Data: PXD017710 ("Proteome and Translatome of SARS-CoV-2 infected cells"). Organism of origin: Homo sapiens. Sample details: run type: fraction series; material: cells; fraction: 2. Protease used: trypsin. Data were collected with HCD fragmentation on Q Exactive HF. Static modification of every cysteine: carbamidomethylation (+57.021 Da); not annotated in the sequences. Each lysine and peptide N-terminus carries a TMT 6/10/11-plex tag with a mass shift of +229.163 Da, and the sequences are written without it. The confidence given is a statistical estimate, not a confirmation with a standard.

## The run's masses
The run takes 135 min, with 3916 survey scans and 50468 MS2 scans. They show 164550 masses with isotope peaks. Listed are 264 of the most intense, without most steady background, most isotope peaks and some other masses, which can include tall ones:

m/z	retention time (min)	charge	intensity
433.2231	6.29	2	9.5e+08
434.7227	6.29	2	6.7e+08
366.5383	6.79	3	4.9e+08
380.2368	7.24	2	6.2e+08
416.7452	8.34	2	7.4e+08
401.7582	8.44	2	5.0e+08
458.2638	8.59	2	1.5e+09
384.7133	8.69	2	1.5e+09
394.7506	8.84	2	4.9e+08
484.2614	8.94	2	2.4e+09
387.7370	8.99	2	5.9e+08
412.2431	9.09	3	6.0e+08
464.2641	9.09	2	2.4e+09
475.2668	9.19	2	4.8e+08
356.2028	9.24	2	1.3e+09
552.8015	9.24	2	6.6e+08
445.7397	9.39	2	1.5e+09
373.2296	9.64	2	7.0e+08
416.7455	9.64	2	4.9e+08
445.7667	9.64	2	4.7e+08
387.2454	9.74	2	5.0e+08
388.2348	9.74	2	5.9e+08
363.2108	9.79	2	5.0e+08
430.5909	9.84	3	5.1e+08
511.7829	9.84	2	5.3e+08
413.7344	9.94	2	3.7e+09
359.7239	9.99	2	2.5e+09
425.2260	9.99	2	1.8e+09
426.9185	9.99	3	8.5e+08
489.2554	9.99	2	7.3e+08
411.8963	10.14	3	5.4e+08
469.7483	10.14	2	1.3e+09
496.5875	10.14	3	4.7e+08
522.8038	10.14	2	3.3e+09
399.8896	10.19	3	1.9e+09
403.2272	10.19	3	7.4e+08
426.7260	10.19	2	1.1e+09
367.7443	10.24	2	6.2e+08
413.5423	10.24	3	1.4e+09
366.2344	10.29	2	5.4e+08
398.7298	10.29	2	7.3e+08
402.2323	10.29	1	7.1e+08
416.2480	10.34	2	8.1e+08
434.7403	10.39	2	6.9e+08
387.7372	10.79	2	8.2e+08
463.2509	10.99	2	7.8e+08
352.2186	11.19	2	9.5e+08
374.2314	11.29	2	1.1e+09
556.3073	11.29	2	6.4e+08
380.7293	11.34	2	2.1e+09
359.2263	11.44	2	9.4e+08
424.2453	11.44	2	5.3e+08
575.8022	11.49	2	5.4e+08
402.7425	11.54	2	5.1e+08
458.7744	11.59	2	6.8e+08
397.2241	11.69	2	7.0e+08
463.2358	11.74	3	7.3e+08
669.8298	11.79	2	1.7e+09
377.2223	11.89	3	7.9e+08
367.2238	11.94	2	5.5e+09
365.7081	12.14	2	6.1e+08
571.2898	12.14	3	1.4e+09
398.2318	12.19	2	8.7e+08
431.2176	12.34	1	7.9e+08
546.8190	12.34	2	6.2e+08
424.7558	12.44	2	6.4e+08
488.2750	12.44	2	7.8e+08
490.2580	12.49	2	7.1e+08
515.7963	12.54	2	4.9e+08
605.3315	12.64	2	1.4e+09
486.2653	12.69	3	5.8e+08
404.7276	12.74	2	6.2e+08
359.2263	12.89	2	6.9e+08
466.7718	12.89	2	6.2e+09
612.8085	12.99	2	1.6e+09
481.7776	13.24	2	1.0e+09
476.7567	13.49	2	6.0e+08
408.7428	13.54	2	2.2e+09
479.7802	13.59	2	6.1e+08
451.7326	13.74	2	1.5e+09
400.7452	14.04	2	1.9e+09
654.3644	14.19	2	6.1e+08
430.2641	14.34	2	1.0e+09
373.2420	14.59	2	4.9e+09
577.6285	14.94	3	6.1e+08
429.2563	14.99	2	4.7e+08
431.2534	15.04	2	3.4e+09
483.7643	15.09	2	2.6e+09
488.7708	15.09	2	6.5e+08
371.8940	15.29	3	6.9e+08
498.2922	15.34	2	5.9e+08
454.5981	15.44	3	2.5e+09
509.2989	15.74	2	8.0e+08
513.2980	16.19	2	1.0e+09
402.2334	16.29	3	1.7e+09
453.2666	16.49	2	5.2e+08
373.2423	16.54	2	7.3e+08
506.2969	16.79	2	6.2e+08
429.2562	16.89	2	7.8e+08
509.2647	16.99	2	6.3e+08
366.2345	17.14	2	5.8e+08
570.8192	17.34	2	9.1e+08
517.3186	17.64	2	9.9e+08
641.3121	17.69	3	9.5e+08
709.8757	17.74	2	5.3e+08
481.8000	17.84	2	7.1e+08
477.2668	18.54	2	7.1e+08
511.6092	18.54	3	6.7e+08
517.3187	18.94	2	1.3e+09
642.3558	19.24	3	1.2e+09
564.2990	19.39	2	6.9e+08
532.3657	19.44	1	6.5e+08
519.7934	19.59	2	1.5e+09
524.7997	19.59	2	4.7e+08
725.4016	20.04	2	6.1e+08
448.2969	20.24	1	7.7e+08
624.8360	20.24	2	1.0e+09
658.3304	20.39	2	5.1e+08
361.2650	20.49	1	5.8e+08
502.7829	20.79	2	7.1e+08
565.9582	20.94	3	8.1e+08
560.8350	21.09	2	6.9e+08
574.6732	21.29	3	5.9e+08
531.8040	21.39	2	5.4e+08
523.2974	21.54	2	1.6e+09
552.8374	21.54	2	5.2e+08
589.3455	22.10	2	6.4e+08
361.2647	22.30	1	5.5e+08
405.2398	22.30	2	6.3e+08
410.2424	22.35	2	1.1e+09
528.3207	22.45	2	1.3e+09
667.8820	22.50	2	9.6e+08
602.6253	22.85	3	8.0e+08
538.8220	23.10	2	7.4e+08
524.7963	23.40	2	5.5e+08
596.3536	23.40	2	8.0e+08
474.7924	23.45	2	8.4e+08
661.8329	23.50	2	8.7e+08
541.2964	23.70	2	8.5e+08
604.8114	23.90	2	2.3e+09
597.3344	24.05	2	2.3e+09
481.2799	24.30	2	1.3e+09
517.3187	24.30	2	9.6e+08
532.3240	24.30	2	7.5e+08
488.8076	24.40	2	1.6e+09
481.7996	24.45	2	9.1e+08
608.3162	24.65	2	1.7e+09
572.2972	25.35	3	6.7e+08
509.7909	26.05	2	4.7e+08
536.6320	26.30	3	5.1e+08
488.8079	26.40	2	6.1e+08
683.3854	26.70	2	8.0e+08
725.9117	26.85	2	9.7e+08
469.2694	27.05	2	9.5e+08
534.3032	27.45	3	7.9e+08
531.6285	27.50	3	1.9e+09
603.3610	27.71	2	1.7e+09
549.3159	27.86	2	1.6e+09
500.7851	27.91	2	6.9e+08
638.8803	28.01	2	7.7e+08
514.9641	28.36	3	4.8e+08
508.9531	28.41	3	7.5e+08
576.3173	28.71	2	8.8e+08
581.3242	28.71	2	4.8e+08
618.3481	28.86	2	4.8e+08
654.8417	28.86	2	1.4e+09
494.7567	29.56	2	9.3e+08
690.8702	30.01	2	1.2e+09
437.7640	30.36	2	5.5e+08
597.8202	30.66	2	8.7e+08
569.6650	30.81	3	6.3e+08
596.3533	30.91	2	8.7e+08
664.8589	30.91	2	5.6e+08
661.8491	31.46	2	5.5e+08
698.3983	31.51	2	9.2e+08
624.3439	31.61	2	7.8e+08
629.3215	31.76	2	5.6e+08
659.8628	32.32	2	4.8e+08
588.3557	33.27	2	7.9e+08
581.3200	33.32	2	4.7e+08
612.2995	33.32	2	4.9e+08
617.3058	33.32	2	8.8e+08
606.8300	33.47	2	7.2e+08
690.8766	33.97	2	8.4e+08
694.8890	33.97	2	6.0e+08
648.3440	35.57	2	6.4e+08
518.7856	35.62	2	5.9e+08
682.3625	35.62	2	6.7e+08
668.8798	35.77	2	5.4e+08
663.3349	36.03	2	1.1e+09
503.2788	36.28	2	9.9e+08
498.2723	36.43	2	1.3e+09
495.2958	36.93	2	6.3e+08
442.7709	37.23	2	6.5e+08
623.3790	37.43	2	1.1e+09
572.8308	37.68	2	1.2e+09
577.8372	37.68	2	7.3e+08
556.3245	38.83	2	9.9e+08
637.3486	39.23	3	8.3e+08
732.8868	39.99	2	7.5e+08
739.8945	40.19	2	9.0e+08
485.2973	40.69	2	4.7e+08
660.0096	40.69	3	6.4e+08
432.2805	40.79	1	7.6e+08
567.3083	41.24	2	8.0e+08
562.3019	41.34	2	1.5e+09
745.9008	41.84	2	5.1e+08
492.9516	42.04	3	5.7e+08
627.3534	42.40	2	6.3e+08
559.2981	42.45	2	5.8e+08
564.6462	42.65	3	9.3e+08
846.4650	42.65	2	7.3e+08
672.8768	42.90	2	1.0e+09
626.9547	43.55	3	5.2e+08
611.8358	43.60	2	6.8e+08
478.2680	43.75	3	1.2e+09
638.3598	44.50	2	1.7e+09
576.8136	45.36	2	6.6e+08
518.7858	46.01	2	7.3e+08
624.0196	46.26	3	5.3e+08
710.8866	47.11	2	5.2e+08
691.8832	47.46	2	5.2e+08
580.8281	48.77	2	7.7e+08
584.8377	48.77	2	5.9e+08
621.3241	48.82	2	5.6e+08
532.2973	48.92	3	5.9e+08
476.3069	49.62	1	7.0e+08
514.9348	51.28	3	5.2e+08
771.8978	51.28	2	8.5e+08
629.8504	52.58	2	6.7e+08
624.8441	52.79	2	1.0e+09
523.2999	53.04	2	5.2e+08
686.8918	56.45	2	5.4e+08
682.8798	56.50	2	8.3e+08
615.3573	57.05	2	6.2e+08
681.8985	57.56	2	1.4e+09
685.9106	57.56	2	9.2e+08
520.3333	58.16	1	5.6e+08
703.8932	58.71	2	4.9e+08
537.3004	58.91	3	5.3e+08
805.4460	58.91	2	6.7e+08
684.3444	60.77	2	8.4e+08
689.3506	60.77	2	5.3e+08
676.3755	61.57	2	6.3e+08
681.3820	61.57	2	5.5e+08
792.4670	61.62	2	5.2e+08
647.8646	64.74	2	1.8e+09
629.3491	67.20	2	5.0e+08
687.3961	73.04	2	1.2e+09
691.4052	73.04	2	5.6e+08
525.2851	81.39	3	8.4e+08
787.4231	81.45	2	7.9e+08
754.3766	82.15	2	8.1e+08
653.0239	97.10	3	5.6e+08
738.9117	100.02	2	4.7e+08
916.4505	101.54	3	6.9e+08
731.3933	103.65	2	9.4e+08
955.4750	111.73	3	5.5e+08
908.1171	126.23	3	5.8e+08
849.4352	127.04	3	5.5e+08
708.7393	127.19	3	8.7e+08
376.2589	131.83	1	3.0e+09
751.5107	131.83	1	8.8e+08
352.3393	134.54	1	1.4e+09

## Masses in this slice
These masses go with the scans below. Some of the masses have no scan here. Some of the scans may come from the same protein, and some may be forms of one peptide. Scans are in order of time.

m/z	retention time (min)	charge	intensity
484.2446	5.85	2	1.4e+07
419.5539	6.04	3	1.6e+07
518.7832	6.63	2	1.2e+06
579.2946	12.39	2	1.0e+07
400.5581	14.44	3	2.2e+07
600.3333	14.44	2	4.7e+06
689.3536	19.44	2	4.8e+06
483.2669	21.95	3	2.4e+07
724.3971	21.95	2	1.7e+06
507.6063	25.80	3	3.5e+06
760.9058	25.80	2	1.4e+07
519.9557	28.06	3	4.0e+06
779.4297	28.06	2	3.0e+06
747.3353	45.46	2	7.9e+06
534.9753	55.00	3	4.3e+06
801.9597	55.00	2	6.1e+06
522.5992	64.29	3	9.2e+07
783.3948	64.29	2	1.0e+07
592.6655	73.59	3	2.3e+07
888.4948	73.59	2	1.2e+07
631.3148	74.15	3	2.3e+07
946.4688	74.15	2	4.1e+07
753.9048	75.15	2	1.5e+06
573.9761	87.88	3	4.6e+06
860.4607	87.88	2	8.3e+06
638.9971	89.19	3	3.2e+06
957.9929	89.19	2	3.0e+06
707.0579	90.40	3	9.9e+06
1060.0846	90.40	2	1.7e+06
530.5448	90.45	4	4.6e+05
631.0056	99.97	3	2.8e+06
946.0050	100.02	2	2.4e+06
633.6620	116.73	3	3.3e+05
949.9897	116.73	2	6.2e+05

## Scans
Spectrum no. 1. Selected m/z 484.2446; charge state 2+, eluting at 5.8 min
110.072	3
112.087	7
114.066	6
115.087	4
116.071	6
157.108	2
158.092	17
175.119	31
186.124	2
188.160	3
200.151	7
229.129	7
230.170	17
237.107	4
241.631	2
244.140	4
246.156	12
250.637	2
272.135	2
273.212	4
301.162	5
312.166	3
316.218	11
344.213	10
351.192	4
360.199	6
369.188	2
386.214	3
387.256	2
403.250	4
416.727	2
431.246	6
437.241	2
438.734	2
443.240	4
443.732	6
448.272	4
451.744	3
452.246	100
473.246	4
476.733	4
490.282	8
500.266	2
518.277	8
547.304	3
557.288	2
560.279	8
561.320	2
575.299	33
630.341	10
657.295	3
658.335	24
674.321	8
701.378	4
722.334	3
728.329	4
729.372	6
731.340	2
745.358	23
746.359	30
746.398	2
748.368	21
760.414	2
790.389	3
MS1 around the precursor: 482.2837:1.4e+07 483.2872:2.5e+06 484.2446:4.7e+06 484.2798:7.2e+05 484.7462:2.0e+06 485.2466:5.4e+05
Match: NSSGM(ox)AR, 99%
Fragment annotation: 175.119 y(1), 246.156 y(2), 344.213 b(1), 431.246 b(2), 518.277 b(3), 575.299 b(4), 722.334 b(5), 157.108 y(1)-H2O, 158.092 y(1)-NH3, 229.129 y(2)-NH3, 386.214 y(4)-CH4SO, 473.246 y(5)-CH4SO, 560.279 y(6)-CH4SO, 500.266 b(3)-H2O, 557.288 b(4)-H2O, 658.335 b(5)-CH4SO, 729.372 b(6)-CH4SO, 316.218 a(1), 403.250 a(2), 490.282 a(3), 547.304 a(4), 452.246 prec-CH4SO^2, 112.087 imm R-NH3, 230.170 tag ion

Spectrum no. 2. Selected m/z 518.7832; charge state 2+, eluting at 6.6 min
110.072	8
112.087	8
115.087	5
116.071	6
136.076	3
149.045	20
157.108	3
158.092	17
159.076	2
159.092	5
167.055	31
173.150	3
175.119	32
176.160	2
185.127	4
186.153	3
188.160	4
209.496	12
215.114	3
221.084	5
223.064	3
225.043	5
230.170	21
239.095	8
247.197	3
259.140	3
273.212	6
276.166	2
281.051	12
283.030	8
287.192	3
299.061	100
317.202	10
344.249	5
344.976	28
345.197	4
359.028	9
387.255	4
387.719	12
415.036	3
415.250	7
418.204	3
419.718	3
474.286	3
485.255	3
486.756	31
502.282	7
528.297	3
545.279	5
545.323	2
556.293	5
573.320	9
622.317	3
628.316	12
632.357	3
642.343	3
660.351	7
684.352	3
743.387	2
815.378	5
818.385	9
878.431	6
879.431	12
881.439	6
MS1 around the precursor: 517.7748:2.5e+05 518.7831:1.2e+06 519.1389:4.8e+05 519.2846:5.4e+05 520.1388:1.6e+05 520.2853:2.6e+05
Match: GQSASTTR, 99%
Fragment annotation: 175.119 y(1), 276.166 y(2), 622.317 y(6), 287.192 b(1), 415.250 b(2), 502.282 b(3), 573.320 b(4), 660.351 b(5), 157.108 y(1)-H2O, 158.092 y(1)-NH3, 259.140 y(2)-NH3, 485.255 b(3)-NH3, 556.293 b(4)-NH3, 642.343 b(5)-H2O, 743.387 b(6)-H2O, 387.255 a(2), 474.286 a(3), 545.323 a(4), 632.357 a(5), 112.087 imm R-NH3, 230.170 tag ion

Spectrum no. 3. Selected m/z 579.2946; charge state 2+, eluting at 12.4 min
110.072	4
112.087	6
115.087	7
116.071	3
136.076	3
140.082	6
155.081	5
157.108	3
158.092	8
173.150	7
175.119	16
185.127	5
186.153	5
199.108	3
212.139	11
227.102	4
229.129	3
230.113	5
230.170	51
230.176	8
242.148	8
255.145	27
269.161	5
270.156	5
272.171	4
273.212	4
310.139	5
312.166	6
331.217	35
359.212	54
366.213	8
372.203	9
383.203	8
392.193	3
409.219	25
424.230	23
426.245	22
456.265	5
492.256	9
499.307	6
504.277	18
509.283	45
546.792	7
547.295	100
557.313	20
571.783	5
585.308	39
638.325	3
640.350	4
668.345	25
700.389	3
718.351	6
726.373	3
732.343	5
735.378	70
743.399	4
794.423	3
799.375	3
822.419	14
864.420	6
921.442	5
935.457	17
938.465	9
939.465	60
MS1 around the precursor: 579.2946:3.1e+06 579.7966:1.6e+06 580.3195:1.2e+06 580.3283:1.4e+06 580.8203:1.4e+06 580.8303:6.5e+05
Match: EPEM(ox)PGPR, 99%
Fragment annotation: 175.119 y(1), 272.171 y(2), 426.245 y(4), 799.375 y(7), 359.212 b(1), 456.265 b(2), 585.308 b(3), 732.343 b(4), 157.108 y(1)-H2O, 158.092 y(1)-NH3, 255.145 y(2)-NH3, 312.166 y(3)-NH3, 409.219 y(4)-NH3, 509.283 y(5)-CH4SO, 638.325 y(6)-CH4SO, 735.378 y(7)-CH4SO, 668.345 b(4)-CH4SO, 822.419 b(6)-CH4SO, 331.217 a(1), 557.313 a(3), 547.295 prec-CH4SO^2, 112.087 imm R-NH3, 230.170 tag ion

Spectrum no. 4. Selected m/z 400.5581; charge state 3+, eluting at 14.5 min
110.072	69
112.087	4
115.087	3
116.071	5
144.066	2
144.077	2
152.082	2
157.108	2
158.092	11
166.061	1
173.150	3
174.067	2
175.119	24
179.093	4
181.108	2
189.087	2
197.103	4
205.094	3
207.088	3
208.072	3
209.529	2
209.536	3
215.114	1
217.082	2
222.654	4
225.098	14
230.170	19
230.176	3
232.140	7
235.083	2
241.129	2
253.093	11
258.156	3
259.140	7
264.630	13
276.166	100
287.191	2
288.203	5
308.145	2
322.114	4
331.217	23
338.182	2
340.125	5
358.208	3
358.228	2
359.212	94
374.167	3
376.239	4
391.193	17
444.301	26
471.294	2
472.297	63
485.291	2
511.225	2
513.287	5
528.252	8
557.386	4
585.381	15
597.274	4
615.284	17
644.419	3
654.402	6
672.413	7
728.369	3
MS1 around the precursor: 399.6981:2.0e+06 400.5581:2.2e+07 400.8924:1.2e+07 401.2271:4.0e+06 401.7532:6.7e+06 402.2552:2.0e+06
Match: EIISHDTR, 99%
Fragment annotation: 175.119 y(1), 276.166 y(2), 391.193 y(3), 528.252 y(4), 264.630 y(4)^2, 615.284 y(5), 308.145 y(5)^2, 728.369 y(6), 359.212 b(1), 472.297 b(2), 585.381 b(3), 672.413 b(4), 157.108 y(1)-H2O, 158.092 y(1)-NH3, 258.156 y(2)-H2O, 259.140 y(2)-NH3, 374.167 y(3)-NH3, 511.225 y(4)-NH3, 597.274 y(5)-H2O, 654.402 b(4)-H2O, 331.217 a(1), 444.301 a(2), 557.386 a(3), 644.419 a(4), 189.087 internal-DT-CO, 197.103 internal-SH-CO, 207.088 internal-SH-H2O, 217.082 internal-DT, 225.098 internal-SH, 253.093 internal-HD, 322.114 internal-SHD-H2O, 338.182 internal-ISH, 340.125 internal-SHD, 110.072 imm H, 112.087 imm R-NH3, 230.170 tag ion

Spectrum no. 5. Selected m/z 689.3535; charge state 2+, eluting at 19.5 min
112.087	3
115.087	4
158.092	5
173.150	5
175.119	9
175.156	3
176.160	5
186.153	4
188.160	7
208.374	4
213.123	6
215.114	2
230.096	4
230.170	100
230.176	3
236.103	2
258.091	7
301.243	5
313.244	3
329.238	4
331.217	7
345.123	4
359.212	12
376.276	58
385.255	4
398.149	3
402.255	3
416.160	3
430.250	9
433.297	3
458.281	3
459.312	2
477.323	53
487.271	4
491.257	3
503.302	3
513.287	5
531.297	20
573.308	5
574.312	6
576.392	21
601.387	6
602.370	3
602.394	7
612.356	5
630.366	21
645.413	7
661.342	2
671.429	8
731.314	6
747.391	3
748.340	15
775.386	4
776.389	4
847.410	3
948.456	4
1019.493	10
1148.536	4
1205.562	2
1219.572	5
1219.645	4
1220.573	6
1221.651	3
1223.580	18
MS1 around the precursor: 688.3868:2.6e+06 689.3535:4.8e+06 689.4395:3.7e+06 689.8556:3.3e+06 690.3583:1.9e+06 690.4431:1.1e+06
Match: EATVPCSATGR, 99%
Fragment annotation: 175.119 y(1), 491.257 y(5), 748.340 y(7), 847.410 y(8), 948.456 y(9), 1019.493 y(10), 359.212 b(1), 430.250 b(2), 531.297 b(3), 630.366 b(4), 158.092 y(1)-NH3, 215.114 y(2)-NH3, 731.314 y(7)-NH3, 513.287 b(3)-H2O, 612.356 b(4)-H2O, 331.217 a(1), 402.255 a(2), 503.302 a(3), 602.370 a(4), 345.123 internal-PCS, 416.160 internal-PCSA, 112.087 imm R-NH3, 230.170 tag ion

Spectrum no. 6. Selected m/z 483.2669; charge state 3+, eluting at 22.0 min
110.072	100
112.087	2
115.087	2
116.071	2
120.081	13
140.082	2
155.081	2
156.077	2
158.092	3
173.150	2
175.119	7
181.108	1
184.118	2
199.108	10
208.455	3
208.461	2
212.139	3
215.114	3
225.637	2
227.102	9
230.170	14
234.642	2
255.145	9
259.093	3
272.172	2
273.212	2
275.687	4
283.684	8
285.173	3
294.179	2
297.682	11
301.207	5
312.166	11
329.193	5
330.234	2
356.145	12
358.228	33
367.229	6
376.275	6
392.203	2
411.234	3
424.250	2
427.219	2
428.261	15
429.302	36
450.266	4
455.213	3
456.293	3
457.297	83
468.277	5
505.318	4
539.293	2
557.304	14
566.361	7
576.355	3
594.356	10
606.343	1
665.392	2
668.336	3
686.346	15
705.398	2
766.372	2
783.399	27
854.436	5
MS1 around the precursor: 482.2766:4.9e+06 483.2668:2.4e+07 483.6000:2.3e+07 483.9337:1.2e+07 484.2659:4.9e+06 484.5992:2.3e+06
Match: AGVHAPEEVGPR, 99%
Fragment annotation: 175.119 y(1), 272.172 y(2), 329.193 y(3), 428.261 y(4), 557.304 y(5), 686.346 y(6), 783.399 y(7), 392.203 y(7)^2, 854.436 y(8), 301.207 b(1), 358.228 b(2), 457.297 b(3), 594.356 b(4), 297.682 b(4)^2, 665.392 b(5), 158.092 y(1)-NH3, 255.145 y(2)-NH3, 312.166 y(3)-NH3, 411.234 y(4)-NH3, 539.293 y(5)-H2O, 668.336 y(6)-H2O, 766.372 y(7)-NH3, 273.212 a(1), 330.234 a(2), 429.302 a(3), 566.361 a(4), 155.081 internal-GP, 199.108 internal-PE-CO, 227.102 internal-PE, 259.093 internal-EE, 356.145 internal-PEE, 455.213 internal-PEEV, 110.072 imm H, 112.087 imm R-NH3, 230.170 tag ion

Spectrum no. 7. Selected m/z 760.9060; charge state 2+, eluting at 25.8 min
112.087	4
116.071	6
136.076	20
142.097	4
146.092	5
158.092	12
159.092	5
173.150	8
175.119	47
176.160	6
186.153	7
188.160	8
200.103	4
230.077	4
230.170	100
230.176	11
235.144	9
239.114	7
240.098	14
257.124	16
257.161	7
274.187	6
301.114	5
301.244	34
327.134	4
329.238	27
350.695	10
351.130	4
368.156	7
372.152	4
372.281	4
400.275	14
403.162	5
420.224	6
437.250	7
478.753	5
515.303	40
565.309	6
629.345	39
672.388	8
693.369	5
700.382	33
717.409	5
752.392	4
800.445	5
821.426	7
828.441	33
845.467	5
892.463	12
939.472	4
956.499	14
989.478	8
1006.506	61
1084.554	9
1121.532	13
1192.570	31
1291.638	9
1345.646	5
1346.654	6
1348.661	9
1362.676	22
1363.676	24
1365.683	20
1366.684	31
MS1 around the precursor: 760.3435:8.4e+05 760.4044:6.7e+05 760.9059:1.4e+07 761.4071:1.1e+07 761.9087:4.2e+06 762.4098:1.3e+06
Match: VADNAQQQYVR, 99%
Fragment annotation: 175.119 y(1), 274.187 y(2), 437.250 y(3), 565.309 y(4), 693.369 y(5), 821.426 y(6), 892.463 y(7), 1006.506 y(8), 1121.532 y(9), 1192.570 y(10), 329.238 b(1), 400.275 b(2), 515.303 b(3), 629.345 b(4), 700.382 b(5), 828.441 b(6), 956.499 b(7), 1084.554 b(8), 158.092 y(1)-NH3, 257.161 y(2)-NH3, 420.224 y(3)-NH3, 989.478 y(8)-NH3, 939.472 b(7)-NH3, 301.244 a(1), 372.281 a(2), 672.388 a(5), 800.445 a(6), 752.392 prec-NH3^2, 200.103 internal-AQ, 230.077 internal-DN, 257.124 internal-QQ, 301.114 internal-ADN, 372.152 internal-ADNA, 112.087 imm R-NH3, 136.076 imm Y, 230.170 tag ion

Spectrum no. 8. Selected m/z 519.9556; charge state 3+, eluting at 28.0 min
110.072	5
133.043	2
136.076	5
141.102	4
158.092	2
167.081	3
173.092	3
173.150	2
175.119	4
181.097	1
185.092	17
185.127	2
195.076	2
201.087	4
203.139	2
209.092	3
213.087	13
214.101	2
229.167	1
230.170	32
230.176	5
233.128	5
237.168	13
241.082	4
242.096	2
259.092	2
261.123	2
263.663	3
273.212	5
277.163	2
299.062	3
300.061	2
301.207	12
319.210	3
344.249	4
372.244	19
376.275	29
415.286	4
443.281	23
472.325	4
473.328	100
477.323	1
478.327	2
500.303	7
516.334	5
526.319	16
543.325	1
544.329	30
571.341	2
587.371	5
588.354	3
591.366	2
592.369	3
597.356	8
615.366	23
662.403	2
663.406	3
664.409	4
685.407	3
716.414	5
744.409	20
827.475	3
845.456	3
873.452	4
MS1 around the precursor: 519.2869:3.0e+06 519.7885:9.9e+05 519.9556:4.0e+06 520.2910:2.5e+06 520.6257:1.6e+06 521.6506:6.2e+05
Match: AAATAEEPDPK, 99%
Fragment annotation: 376.275 y(1), 473.328 y(2), 237.168 y(2)^2, 588.354 y(3), 685.407 y(4), 301.207 b(1), 372.244 b(2), 443.281 b(3), 544.329 b(4), 615.366 b(5), 744.409 b(6), 873.452 b(7), 526.319 b(4)-H2O, 597.356 b(5)-H2O, 273.212 a(1), 344.249 a(2), 415.286 a(3), 516.334 a(4), 587.371 a(5), 716.414 a(6), 845.456 a(7), 173.092 internal-AT, 185.092 internal-PD-CO, 201.087 internal-AE, 213.087 internal-PD, 241.082 internal-EE-H2O, 259.092 internal-EE, 230.170 tag ion

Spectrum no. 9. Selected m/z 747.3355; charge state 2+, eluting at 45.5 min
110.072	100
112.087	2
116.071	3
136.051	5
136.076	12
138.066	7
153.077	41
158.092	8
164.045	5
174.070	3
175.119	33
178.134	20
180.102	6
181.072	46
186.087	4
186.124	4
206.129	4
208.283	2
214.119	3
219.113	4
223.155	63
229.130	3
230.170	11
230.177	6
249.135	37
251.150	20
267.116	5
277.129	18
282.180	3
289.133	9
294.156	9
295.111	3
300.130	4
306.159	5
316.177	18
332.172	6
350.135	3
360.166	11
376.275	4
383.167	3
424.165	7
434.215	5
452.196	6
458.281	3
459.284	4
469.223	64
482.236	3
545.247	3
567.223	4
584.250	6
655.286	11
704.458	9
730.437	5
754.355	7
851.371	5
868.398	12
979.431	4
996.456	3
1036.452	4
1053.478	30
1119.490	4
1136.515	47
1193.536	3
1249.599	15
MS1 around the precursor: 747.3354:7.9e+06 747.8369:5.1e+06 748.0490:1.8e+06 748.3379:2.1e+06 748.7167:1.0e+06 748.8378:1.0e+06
Match: no peptide assigned

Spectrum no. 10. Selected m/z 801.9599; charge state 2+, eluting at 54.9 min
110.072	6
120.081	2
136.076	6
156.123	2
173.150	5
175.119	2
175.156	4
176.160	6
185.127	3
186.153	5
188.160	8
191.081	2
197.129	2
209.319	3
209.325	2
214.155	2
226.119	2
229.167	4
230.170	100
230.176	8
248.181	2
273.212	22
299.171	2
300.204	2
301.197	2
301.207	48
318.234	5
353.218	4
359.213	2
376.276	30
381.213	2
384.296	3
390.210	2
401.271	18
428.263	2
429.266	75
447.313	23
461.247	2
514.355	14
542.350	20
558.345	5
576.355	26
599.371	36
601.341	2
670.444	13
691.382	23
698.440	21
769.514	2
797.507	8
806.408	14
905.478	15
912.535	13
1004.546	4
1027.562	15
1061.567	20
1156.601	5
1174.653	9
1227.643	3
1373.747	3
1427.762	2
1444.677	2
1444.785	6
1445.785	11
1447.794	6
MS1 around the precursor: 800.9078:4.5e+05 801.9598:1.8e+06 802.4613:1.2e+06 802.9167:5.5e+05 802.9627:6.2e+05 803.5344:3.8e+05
Match: AQIGVVDDEAK, 99%
Fragment annotation: 376.276 y(1), 447.313 y(2), 576.355 y(3), 691.382 y(4), 806.408 y(5), 905.478 y(6), 1004.546 y(7), 1061.567 y(8), 1174.653 y(9), 301.207 b(1), 429.266 b(2), 542.350 b(3), 599.371 b(4), 698.440 b(5), 797.507 b(6), 912.535 b(7), 1027.562 b(8), 1156.601 b(9), 1227.643 b(10), 558.345 y(3)-H2O, 273.212 a(1), 401.271 a(2), 514.355 a(3), 670.444 a(5), 769.514 a(6), 299.171 internal-QIG, 230.170 tag ion

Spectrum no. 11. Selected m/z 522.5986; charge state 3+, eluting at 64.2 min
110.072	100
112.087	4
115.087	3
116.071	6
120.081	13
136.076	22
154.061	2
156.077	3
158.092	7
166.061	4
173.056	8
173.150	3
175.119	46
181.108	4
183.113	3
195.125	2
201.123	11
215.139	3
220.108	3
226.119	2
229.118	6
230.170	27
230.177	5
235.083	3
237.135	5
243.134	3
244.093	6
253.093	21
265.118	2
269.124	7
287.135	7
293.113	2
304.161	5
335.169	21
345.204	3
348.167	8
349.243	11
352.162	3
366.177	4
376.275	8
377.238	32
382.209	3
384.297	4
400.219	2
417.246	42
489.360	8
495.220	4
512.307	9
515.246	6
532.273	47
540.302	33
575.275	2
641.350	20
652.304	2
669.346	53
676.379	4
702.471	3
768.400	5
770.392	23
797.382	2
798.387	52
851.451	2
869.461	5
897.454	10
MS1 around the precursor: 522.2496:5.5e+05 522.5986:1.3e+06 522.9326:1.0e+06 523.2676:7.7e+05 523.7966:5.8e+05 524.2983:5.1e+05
Match: FYEEVHDLER, 99%
Fragment annotation: 175.119 y(1), 304.161 y(2), 417.246 y(3), 532.273 y(4), 335.169 y(5)^2, 768.400 y(6), 377.238 b(1), 540.302 b(2), 669.346 b(3), 798.387 b(4), 897.454 b(5), 575.275 b(7)^2, 158.092 y(1)-NH3, 287.135 y(2)-NH3, 400.219 y(3)-NH3, 515.246 y(4)-NH3, 652.304 y(5)-NH3, 349.243 a(1), 512.307 a(2), 641.350 a(3), 770.392 a(4), 869.461 a(5), 201.123 internal-EV-CO, 215.139 internal-LE-CO, 229.118 internal-EV, 237.135 internal-VH, 243.134 internal-LE, 253.093 internal-HD, 265.118 internal-YE-CO, 293.113 internal-YE, 348.167 internal-EVH-H2O, 352.162 internal-VHD, 366.177 internal-EVH, 495.220 internal-EEVH, 110.072 imm H, 112.087 imm R-NH3, 120.081 imm F, 136.076 imm Y, 230.170 tag ion

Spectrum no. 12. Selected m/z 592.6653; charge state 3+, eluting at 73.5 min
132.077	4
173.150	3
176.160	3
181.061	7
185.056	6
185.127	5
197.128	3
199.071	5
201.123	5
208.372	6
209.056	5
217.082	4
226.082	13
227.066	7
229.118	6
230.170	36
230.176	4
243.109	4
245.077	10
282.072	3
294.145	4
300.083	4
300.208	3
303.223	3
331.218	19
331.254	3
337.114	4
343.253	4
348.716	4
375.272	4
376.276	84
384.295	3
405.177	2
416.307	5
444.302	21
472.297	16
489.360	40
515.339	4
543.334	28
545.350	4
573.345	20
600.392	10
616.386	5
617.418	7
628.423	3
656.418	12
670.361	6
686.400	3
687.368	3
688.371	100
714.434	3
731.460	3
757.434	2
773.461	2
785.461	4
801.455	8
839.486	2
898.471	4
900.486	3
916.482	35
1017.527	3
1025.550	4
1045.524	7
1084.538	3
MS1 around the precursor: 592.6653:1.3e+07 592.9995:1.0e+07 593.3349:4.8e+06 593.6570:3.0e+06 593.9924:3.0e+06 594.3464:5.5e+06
Match: TIEDLDENQLK, 99%
Fragment annotation: 376.276 y(1), 489.360 y(2), 617.418 y(3), 731.460 y(4), 331.218 b(1), 444.302 b(2), 573.345 b(3), 688.371 b(4), 801.455 b(5), 916.482 b(6), 1045.524 b(7), 600.392 y(3)-NH3, 714.434 y(4)-NH3, 670.361 b(4)-H2O, 898.471 b(6)-H2O, 303.223 a(1), 416.307 a(2), 545.350 a(3), 773.461 a(5), 1017.527 a(7), 201.123 internal-DL-CO, 217.082 internal-ED-CO, 227.066 internal-ED-H2O, 229.118 internal-DL, 243.109 internal-NQ, 245.077 internal-ED, 230.170 tag ion

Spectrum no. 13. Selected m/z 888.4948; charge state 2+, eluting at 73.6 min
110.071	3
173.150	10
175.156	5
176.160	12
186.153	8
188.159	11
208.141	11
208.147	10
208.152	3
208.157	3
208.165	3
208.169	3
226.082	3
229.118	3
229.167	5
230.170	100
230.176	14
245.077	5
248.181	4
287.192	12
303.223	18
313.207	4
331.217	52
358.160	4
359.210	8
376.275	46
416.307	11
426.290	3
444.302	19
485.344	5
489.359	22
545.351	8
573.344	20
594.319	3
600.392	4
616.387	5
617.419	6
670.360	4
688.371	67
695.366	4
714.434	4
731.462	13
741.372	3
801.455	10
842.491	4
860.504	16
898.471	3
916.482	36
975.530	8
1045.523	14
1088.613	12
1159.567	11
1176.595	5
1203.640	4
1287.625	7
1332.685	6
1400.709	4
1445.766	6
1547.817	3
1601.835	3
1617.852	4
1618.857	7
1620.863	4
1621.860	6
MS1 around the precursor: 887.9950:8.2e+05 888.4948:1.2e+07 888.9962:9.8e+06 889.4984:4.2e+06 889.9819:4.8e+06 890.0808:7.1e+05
Same neutral mass as scan 12, in a different charge state and at about the same time. Recurring here: scan 12's b(4), b(5), b(6), b(7), y(1), y(2), y(3) and y(4).
Match: TIEDLDENQLK, 99%
Fragment annotation: 376.275 y(1), 489.359 y(2), 617.419 y(3), 731.462 y(4), 860.504 y(5), 975.530 y(6), 1088.613 y(7), 1203.640 y(8), 1332.685 y(9), 1445.766 y(10), 331.217 b(1), 444.302 b(2), 573.344 b(3), 688.371 b(4), 801.455 b(5), 916.482 b(6), 1045.523 b(7), 1159.567 b(8), 1287.625 b(9), 1400.709 b(10), 600.392 y(3)-NH3, 714.434 y(4)-NH3, 842.491 y(5)-H2O, 426.290 b(2)-H2O, 670.360 b(4)-H2O, 898.471 b(6)-H2O, 303.223 a(1), 416.307 a(2), 545.351 a(3), 229.118 internal-DL, 245.077 internal-ED, 358.160 internal-IED, 230.170 tag ion

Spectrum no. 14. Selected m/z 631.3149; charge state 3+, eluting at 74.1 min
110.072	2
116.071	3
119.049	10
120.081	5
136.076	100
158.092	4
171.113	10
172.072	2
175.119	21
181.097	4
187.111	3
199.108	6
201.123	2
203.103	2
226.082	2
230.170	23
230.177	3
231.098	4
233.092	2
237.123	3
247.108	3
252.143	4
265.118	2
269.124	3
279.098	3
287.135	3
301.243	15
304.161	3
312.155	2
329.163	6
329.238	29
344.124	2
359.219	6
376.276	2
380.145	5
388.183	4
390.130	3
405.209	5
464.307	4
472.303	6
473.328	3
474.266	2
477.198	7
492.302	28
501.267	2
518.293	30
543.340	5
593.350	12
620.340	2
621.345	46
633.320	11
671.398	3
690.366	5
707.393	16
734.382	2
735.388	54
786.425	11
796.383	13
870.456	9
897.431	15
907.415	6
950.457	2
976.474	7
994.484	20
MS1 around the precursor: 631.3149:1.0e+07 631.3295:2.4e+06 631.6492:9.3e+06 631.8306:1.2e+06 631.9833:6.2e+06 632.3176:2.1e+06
Match: VYENYPTYDLTER, 99%
Fragment annotation: 175.119 y(1), 304.161 y(2), 405.209 y(3), 518.293 y(4), 633.320 y(5), 796.383 y(6), 897.431 y(7), 994.484 y(8), 329.238 b(1), 492.302 b(2), 621.345 b(3), 735.388 b(4), 158.092 y(1)-NH3, 287.135 y(2)-NH3, 388.183 y(3)-NH3, 501.267 y(4)-NH3, 976.474 y(8)-H2O, 301.243 a(1), 464.307 a(2), 593.350 a(3), 707.393 a(4), 171.113 internal-PT-CO, 181.097 internal-PT-H2O, 199.108 internal-PT, 203.103 internal-TE-CO, 231.098 internal-TE, 237.123 internal-TY-CO, 247.108 internal-TY-H2O, 265.118 internal-TY, 279.098 internal-YD, 380.145 internal-TYD, 477.198 internal-PTYD, 136.076 imm Y, 230.170 tag ion

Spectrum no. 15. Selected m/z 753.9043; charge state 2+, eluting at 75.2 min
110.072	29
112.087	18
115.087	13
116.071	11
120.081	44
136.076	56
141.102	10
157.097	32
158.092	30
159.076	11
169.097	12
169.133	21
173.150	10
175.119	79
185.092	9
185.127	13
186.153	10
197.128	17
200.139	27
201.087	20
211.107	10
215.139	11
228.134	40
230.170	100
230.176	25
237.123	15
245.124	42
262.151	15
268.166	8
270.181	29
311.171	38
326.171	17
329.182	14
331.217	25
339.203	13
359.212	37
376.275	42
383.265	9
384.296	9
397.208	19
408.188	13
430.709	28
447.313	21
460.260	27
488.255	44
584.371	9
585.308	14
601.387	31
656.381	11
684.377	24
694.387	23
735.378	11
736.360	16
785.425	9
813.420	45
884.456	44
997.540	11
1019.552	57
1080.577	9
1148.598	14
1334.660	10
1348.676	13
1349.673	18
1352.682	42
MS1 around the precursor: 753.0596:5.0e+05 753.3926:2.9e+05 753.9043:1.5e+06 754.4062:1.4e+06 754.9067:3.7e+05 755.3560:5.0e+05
Match: EEPVEALTFSR, 99%
Fragment annotation: 175.119 y(1), 262.151 y(2), 694.387 y(6), 1019.552 y(9), 1148.598 y(10), 359.212 b(1), 488.255 b(2), 585.308 b(3), 684.377 b(4), 813.420 b(5), 884.456 b(6), 997.540 b(7), 158.092 y(1)-NH3, 245.124 y(2)-NH3, 1080.577 b(8)-H2O, 331.217 a(1), 460.260 a(2), 656.381 a(4), 785.425 a(5), 326.171 internal-EPV, 397.208 internal-PVEA, 112.087 imm R-NH3, 120.081 imm F, 230.170 tag ion

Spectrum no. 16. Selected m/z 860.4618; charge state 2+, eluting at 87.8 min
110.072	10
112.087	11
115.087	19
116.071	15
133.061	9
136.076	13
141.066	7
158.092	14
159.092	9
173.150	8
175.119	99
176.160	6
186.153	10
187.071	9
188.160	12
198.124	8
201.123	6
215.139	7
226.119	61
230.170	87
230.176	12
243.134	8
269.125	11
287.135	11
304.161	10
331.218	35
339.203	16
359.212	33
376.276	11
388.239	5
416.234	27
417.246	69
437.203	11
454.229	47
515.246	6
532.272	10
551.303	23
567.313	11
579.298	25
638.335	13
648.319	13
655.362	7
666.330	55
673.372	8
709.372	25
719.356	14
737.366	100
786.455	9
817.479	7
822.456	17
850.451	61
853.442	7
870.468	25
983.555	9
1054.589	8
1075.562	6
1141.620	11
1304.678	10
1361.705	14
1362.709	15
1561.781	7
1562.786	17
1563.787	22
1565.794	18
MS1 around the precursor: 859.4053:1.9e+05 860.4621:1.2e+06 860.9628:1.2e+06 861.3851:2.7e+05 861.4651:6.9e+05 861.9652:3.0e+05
Match: EGYSALPQLDIER, 99%
Fragment annotation: 175.119 y(1), 304.161 y(2), 417.246 y(3), 532.272 y(4), 870.468 y(7), 983.555 y(8), 1054.589 y(9), 1141.620 y(10), 1304.678 y(11), 1361.705 y(12), 359.212 b(1), 416.234 b(2), 579.298 b(3), 666.330 b(4), 737.366 b(5), 850.451 b(6), 1075.562 b(8), 158.092 y(1)-NH3, 287.135 y(2)-NH3, 515.246 y(4)-NH3, 853.442 y(7)-NH3, 648.319 b(4)-H2O, 719.356 b(5)-H2O, 331.218 a(1), 388.239 a(2), 551.303 a(3), 638.335 a(4), 709.372 a(5), 822.456 a(6), 198.124 internal-PQ-CO, 215.139 internal-IE-CO, 226.119 internal-PQ, 243.134 internal-IE, 339.203 internal-LPQ, 454.229 internal-PQLD, 567.313 internal-PQLDI, 112.087 imm R-NH3, 136.076 imm Y, 230.170 tag ion, 1362.709 y(12) M+1

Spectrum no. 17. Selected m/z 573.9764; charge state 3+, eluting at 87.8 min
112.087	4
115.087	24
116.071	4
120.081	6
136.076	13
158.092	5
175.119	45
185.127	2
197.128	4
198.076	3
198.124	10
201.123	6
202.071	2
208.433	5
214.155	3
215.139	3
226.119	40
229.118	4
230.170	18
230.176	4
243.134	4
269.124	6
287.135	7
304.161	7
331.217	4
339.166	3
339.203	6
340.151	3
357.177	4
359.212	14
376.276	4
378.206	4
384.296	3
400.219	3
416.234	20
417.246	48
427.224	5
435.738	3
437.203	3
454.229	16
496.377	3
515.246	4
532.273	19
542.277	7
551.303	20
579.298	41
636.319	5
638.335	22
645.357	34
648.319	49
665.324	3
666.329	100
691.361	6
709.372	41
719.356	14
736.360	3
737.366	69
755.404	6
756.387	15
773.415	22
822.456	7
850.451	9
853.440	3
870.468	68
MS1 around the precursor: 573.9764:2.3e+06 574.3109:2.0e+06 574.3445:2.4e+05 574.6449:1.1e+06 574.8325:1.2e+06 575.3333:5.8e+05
Same neutral mass as scan 16, at another charge and at about the same time. The peaks in common include that scan's b(4), b(5), b(6), y(1), y(2), y(3), y(4) and y(7).
Match: EGYSALPQLDIER, 99%
Fragment annotation: 175.119 y(1), 304.161 y(2), 417.246 y(3), 532.273 y(4), 645.357 y(5), 773.415 y(6), 870.468 y(7), 435.738 y(7)^2, 359.212 b(1), 416.234 b(2), 579.298 b(3), 666.329 b(4), 737.366 b(5), 850.451 b(6), 158.092 y(1)-NH3, 287.135 y(2)-NH3, 400.219 y(3)-NH3, 515.246 y(4)-NH3, 755.404 y(6)-H2O, 756.387 y(6)-NH3, 378.206 y(6)-H2O^2, 853.440 y(7)-NH3, 427.224 y(7)-NH3^2, 648.319 b(4)-H2O, 719.356 b(5)-H2O, 331.217 a(1), 551.303 a(3), 638.335 a(4), 709.372 a(5), 822.456 a(6), 185.127 internal-AL, 198.124 internal-PQ-CO, 201.123 internal-LD-CO, 215.139 internal-IE-CO, 226.119 internal-PQ, 229.118 internal-LD, 243.134 internal-IE, 339.203 internal-LPQ, 357.177 internal-QLD, 454.229 internal-PQLD, 112.087 imm R-NH3, 136.076 imm Y, 230.170 tag ion

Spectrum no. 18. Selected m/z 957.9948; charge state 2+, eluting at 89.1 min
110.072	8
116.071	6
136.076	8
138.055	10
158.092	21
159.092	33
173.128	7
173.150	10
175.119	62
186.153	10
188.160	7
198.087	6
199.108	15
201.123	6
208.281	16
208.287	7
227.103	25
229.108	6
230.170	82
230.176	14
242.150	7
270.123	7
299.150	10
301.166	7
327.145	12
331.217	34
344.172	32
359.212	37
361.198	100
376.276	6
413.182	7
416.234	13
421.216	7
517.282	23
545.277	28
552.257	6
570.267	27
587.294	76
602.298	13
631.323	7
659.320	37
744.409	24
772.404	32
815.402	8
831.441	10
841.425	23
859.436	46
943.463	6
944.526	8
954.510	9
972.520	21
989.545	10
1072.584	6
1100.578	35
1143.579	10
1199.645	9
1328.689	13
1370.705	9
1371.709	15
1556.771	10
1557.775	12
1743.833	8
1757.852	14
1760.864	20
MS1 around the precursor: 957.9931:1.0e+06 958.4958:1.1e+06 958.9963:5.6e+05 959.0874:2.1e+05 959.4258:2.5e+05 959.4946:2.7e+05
Match: EGEGGLSLQVEPEWR, 99%
Fragment annotation: 175.119 y(1), 361.198 y(2), 587.294 y(4), 815.402 y(6), 943.463 y(7), 1143.579 y(9), 1370.705 y(12), 1556.771 y(14), 359.212 b(1), 416.234 b(2), 545.277 b(3), 602.298 b(4), 659.320 b(5), 772.404 b(6), 859.436 b(7), 972.520 b(8), 1100.578 b(9), 1199.645 b(10), 1328.689 b(11), 158.092 y(1)-NH3, 344.172 y(2)-NH3, 570.267 y(4)-NH3, 841.425 b(7)-H2O, 954.510 b(8)-H2O, 331.217 a(1), 517.282 a(3), 631.323 a(5), 744.409 a(6), 831.441 a(7), 944.526 a(8), 1072.584 a(9), 173.128 internal-LS-CO, 199.108 internal-EP-CO, 201.123 internal-LS, 227.103 internal-EP, 242.150 internal-LQ, 413.182 internal-PEW, 159.092 imm W, 230.170 tag ion, 1371.709 y(12) M+1, 1557.775 y(14) M+1

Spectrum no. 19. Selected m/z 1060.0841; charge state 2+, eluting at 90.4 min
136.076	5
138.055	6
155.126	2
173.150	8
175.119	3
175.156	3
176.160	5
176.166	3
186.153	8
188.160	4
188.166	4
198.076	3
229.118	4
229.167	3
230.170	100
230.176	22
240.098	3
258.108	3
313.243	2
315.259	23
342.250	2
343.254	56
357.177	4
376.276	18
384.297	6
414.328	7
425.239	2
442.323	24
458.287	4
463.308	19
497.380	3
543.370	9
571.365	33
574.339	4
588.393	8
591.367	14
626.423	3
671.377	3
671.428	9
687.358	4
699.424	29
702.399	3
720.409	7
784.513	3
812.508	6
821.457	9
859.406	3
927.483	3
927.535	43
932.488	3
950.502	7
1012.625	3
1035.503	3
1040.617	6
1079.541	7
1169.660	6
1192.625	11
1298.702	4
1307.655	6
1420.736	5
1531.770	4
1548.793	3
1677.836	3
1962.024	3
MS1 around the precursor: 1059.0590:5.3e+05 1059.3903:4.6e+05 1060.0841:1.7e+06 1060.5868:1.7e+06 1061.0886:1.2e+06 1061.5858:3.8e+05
Match: LVEQLDIEETEQSK, 99%
Fragment annotation: 376.276 y(1), 463.308 y(2), 591.367 y(3), 720.409 y(4), 821.457 y(5), 950.502 y(6), 1079.541 y(7), 1192.625 y(8), 1307.655 y(9), 1420.736 y(10), 1548.793 y(11), 1677.836 y(12), 343.254 b(1), 442.323 b(2), 571.365 b(3), 699.424 b(4), 812.508 b(5), 927.535 b(6), 1040.617 b(7), 1169.660 b(8), 1298.702 b(9), 574.339 y(3)-NH3, 702.399 y(4)-H2O, 932.488 y(6)-H2O, 1531.770 y(11)-NH3, 315.259 a(1), 414.328 a(2), 543.370 a(3), 671.428 a(4), 784.513 a(5), 1012.625 a(7), 229.118 internal-VE, 240.098 internal-EQ-H2O, 258.108 internal-EQ, 357.177 internal-VEQ, 230.170 tag ion

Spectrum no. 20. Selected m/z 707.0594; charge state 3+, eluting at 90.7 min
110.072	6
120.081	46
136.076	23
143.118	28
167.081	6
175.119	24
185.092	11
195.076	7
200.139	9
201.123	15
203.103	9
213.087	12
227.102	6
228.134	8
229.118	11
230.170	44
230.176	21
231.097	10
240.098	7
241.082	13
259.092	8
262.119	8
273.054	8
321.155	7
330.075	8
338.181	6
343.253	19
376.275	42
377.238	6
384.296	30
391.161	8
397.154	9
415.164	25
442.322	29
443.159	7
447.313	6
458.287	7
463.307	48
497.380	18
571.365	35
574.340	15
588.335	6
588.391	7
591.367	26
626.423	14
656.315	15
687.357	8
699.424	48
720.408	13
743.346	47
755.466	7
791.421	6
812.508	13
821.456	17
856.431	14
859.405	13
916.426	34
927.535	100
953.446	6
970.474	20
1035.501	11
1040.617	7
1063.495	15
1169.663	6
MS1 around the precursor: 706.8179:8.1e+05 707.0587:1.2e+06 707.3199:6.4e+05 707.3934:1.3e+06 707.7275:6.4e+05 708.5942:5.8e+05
The same neutral mass as scan 19, in a different charge state and at about the same time. The peaks in common include scan 19's b(6), b(7), b(8), y(1), y(2), y(3), y(4) and y(5).
Match: LVEQLDIEETEQSK, 99%
Fragment annotation: 376.275 y(1), 463.307 y(2), 591.367 y(3), 720.408 y(4), 821.456 y(5), 343.253 b(1), 442.322 b(2), 571.365 b(3), 699.424 b(4), 812.508 b(5), 927.535 b(6), 1040.617 b(7), 1169.663 b(8), 574.340 y(3)-NH3, 230.170 tag ion

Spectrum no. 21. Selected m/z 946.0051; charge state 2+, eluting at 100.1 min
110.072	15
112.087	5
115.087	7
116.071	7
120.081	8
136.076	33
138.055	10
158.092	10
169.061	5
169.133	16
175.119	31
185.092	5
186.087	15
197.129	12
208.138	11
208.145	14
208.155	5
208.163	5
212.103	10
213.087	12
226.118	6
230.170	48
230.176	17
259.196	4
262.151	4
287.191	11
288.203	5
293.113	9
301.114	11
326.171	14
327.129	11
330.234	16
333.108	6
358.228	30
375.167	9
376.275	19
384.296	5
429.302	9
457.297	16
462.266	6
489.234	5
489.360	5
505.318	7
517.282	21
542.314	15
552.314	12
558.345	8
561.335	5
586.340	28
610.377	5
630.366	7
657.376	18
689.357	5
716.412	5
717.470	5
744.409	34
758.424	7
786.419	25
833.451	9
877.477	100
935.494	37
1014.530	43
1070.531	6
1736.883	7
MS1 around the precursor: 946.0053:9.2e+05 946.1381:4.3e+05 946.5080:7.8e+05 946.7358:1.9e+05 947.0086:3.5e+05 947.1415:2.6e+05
Match: GAVEAELDPVEYTLR, 99%
Fragment annotation: 175.119 y(1), 288.203 y(2), 552.314 y(4), 877.477 y(7), 287.191 b(1), 358.228 b(2), 457.297 b(3), 586.340 b(4), 657.376 b(5), 786.419 b(6), 1014.530 b(8), 158.092 y(1)-NH3, 259.196 a(1), 330.234 a(2), 429.302 a(3), 558.345 a(4), 758.424 a(6), 169.133 internal-PV-CO, 185.092 internal-DP-CO, 197.129 internal-PV, 213.087 internal-DP, 293.113 internal-EY, 326.171 internal-LDP, 489.234 internal-PVEY, 112.087 imm R-NH3, 136.076 imm Y, 230.170 tag ion

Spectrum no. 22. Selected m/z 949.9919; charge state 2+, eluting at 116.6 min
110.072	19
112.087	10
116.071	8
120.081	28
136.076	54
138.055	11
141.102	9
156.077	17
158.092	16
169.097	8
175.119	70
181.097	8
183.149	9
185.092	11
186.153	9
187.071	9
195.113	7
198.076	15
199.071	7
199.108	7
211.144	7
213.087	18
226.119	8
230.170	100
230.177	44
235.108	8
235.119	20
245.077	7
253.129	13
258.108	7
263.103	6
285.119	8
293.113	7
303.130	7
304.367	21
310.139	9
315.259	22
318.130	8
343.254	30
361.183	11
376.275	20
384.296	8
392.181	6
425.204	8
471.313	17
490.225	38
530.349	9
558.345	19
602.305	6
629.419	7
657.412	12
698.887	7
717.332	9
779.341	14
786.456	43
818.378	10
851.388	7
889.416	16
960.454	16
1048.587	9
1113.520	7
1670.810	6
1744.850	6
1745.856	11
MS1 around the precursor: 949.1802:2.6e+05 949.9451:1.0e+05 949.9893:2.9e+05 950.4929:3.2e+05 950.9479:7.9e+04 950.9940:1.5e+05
Match: LQSVEYVVFDEADR, 99%
Fragment annotation: 175.119 y(1), 361.183 y(3), 490.225 y(4), 851.388 y(7), 1113.520 y(9), 343.254 b(1), 471.313 b(2), 558.345 b(3), 657.412 b(4), 786.456 b(5), 1048.587 b(7), 158.092 y(1)-NH3, 315.259 a(1), 530.349 a(3), 629.419 a(4), 392.181 internal-VEY, 112.087 imm R-NH3, 120.081 imm F, 136.076 imm Y, 230.170 tag ion

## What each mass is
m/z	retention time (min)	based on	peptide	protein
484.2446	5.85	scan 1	NSSGM(ox)AR	DEK
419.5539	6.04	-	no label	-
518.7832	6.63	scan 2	GQSASTTR	VILL
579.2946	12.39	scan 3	EPEM(ox)PGPR	DEK
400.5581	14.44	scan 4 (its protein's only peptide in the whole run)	EIISHDTR	CYB5R3 (rests on one peptide)
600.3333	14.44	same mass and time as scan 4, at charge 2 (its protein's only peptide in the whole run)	EIISHDTR	CYB5R3 (rests on one peptide)
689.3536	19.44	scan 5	EATVPCSATGR	PTK7
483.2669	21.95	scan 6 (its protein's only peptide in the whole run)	AGVHAPEEVGPR	VMA22 (rests on one peptide)
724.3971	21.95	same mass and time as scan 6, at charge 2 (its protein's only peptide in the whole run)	AGVHAPEEVGPR	VMA22 (rests on one peptide)
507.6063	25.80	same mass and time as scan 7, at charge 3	VADNAQQQYVR	DDX54
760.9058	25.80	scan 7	VADNAQQQYVR	DDX54
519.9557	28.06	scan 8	AAATAEEPDPK	NAP1L4
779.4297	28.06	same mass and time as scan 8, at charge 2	AAATAEEPDPK	NAP1L4
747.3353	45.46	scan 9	no label	-
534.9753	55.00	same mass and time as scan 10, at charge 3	AQIGVVDDEAK	VILL
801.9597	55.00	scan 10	AQIGVVDDEAK	VILL
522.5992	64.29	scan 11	FYEEVHDLER	NAP1L4 (or a close relative)
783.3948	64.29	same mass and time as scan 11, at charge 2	FYEEVHDLER	NAP1L4 (or a close relative)
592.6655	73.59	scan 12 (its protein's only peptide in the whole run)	TIEDLDENQLK	ARMT1 (rests on one peptide)
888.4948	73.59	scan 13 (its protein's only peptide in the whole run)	TIEDLDENQLK	ARMT1 (rests on one peptide)
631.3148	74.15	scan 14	VYENYPTYDLTER	DEK
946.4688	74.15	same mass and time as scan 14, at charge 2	VYENYPTYDLTER	DEK
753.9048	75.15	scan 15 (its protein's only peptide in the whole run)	EEPVEALTFSR	LTBP1 (rests on one peptide)
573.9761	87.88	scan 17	EGYSALPQLDIER	SARS2
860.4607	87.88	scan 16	EGYSALPQLDIER	SARS2
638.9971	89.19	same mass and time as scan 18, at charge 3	EGEGGLSLQVEPEWR	MOV10
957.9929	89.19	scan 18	EGEGGLSLQVEPEWR	MOV10
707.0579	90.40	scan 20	LVEQLDIEETEQSK	MRPS27
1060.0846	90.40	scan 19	LVEQLDIEETEQSK	MRPS27
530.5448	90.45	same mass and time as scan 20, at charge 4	LVEQLDIEETEQSK	MRPS27
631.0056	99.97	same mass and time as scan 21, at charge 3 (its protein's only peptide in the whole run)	GAVEAELDPVEYTLR	POP7 (rests on one peptide)
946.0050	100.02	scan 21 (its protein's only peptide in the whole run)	GAVEAELDPVEYTLR	POP7 (rests on one peptide)
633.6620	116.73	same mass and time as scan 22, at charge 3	LQSVEYVVFDEADR	DDX54
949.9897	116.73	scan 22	LQSVEYVVFDEADR	DDX54

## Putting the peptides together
- Scans 1, 3 and 14: 3 peptides of Protein DEK (DEK, P35659). These scans cover residues 22-29, 209-215 and 350-362 of its 375 residues.
- Scans 2 and 10: 2 peptides of Villin-like protein (VILL, O15195). These scans cover residues 205-215 and 502-509 of its 856 residues.
- Scans 7 and 22: 2 peptides of ATP-dependent RNA helicase DDX54 (DDX54, Q8TDD1). These scans cover residues 238-251 and 511-521 of its 881 residues.
- Scans 8 and 11: 2 peptides of Nucleosome assembly protein 1-like 4 (NAP1L4, Q99733). These scans cover residues 84-93 and 147-157 of its 375 residues. 1 of the peptides could also come from a close relative.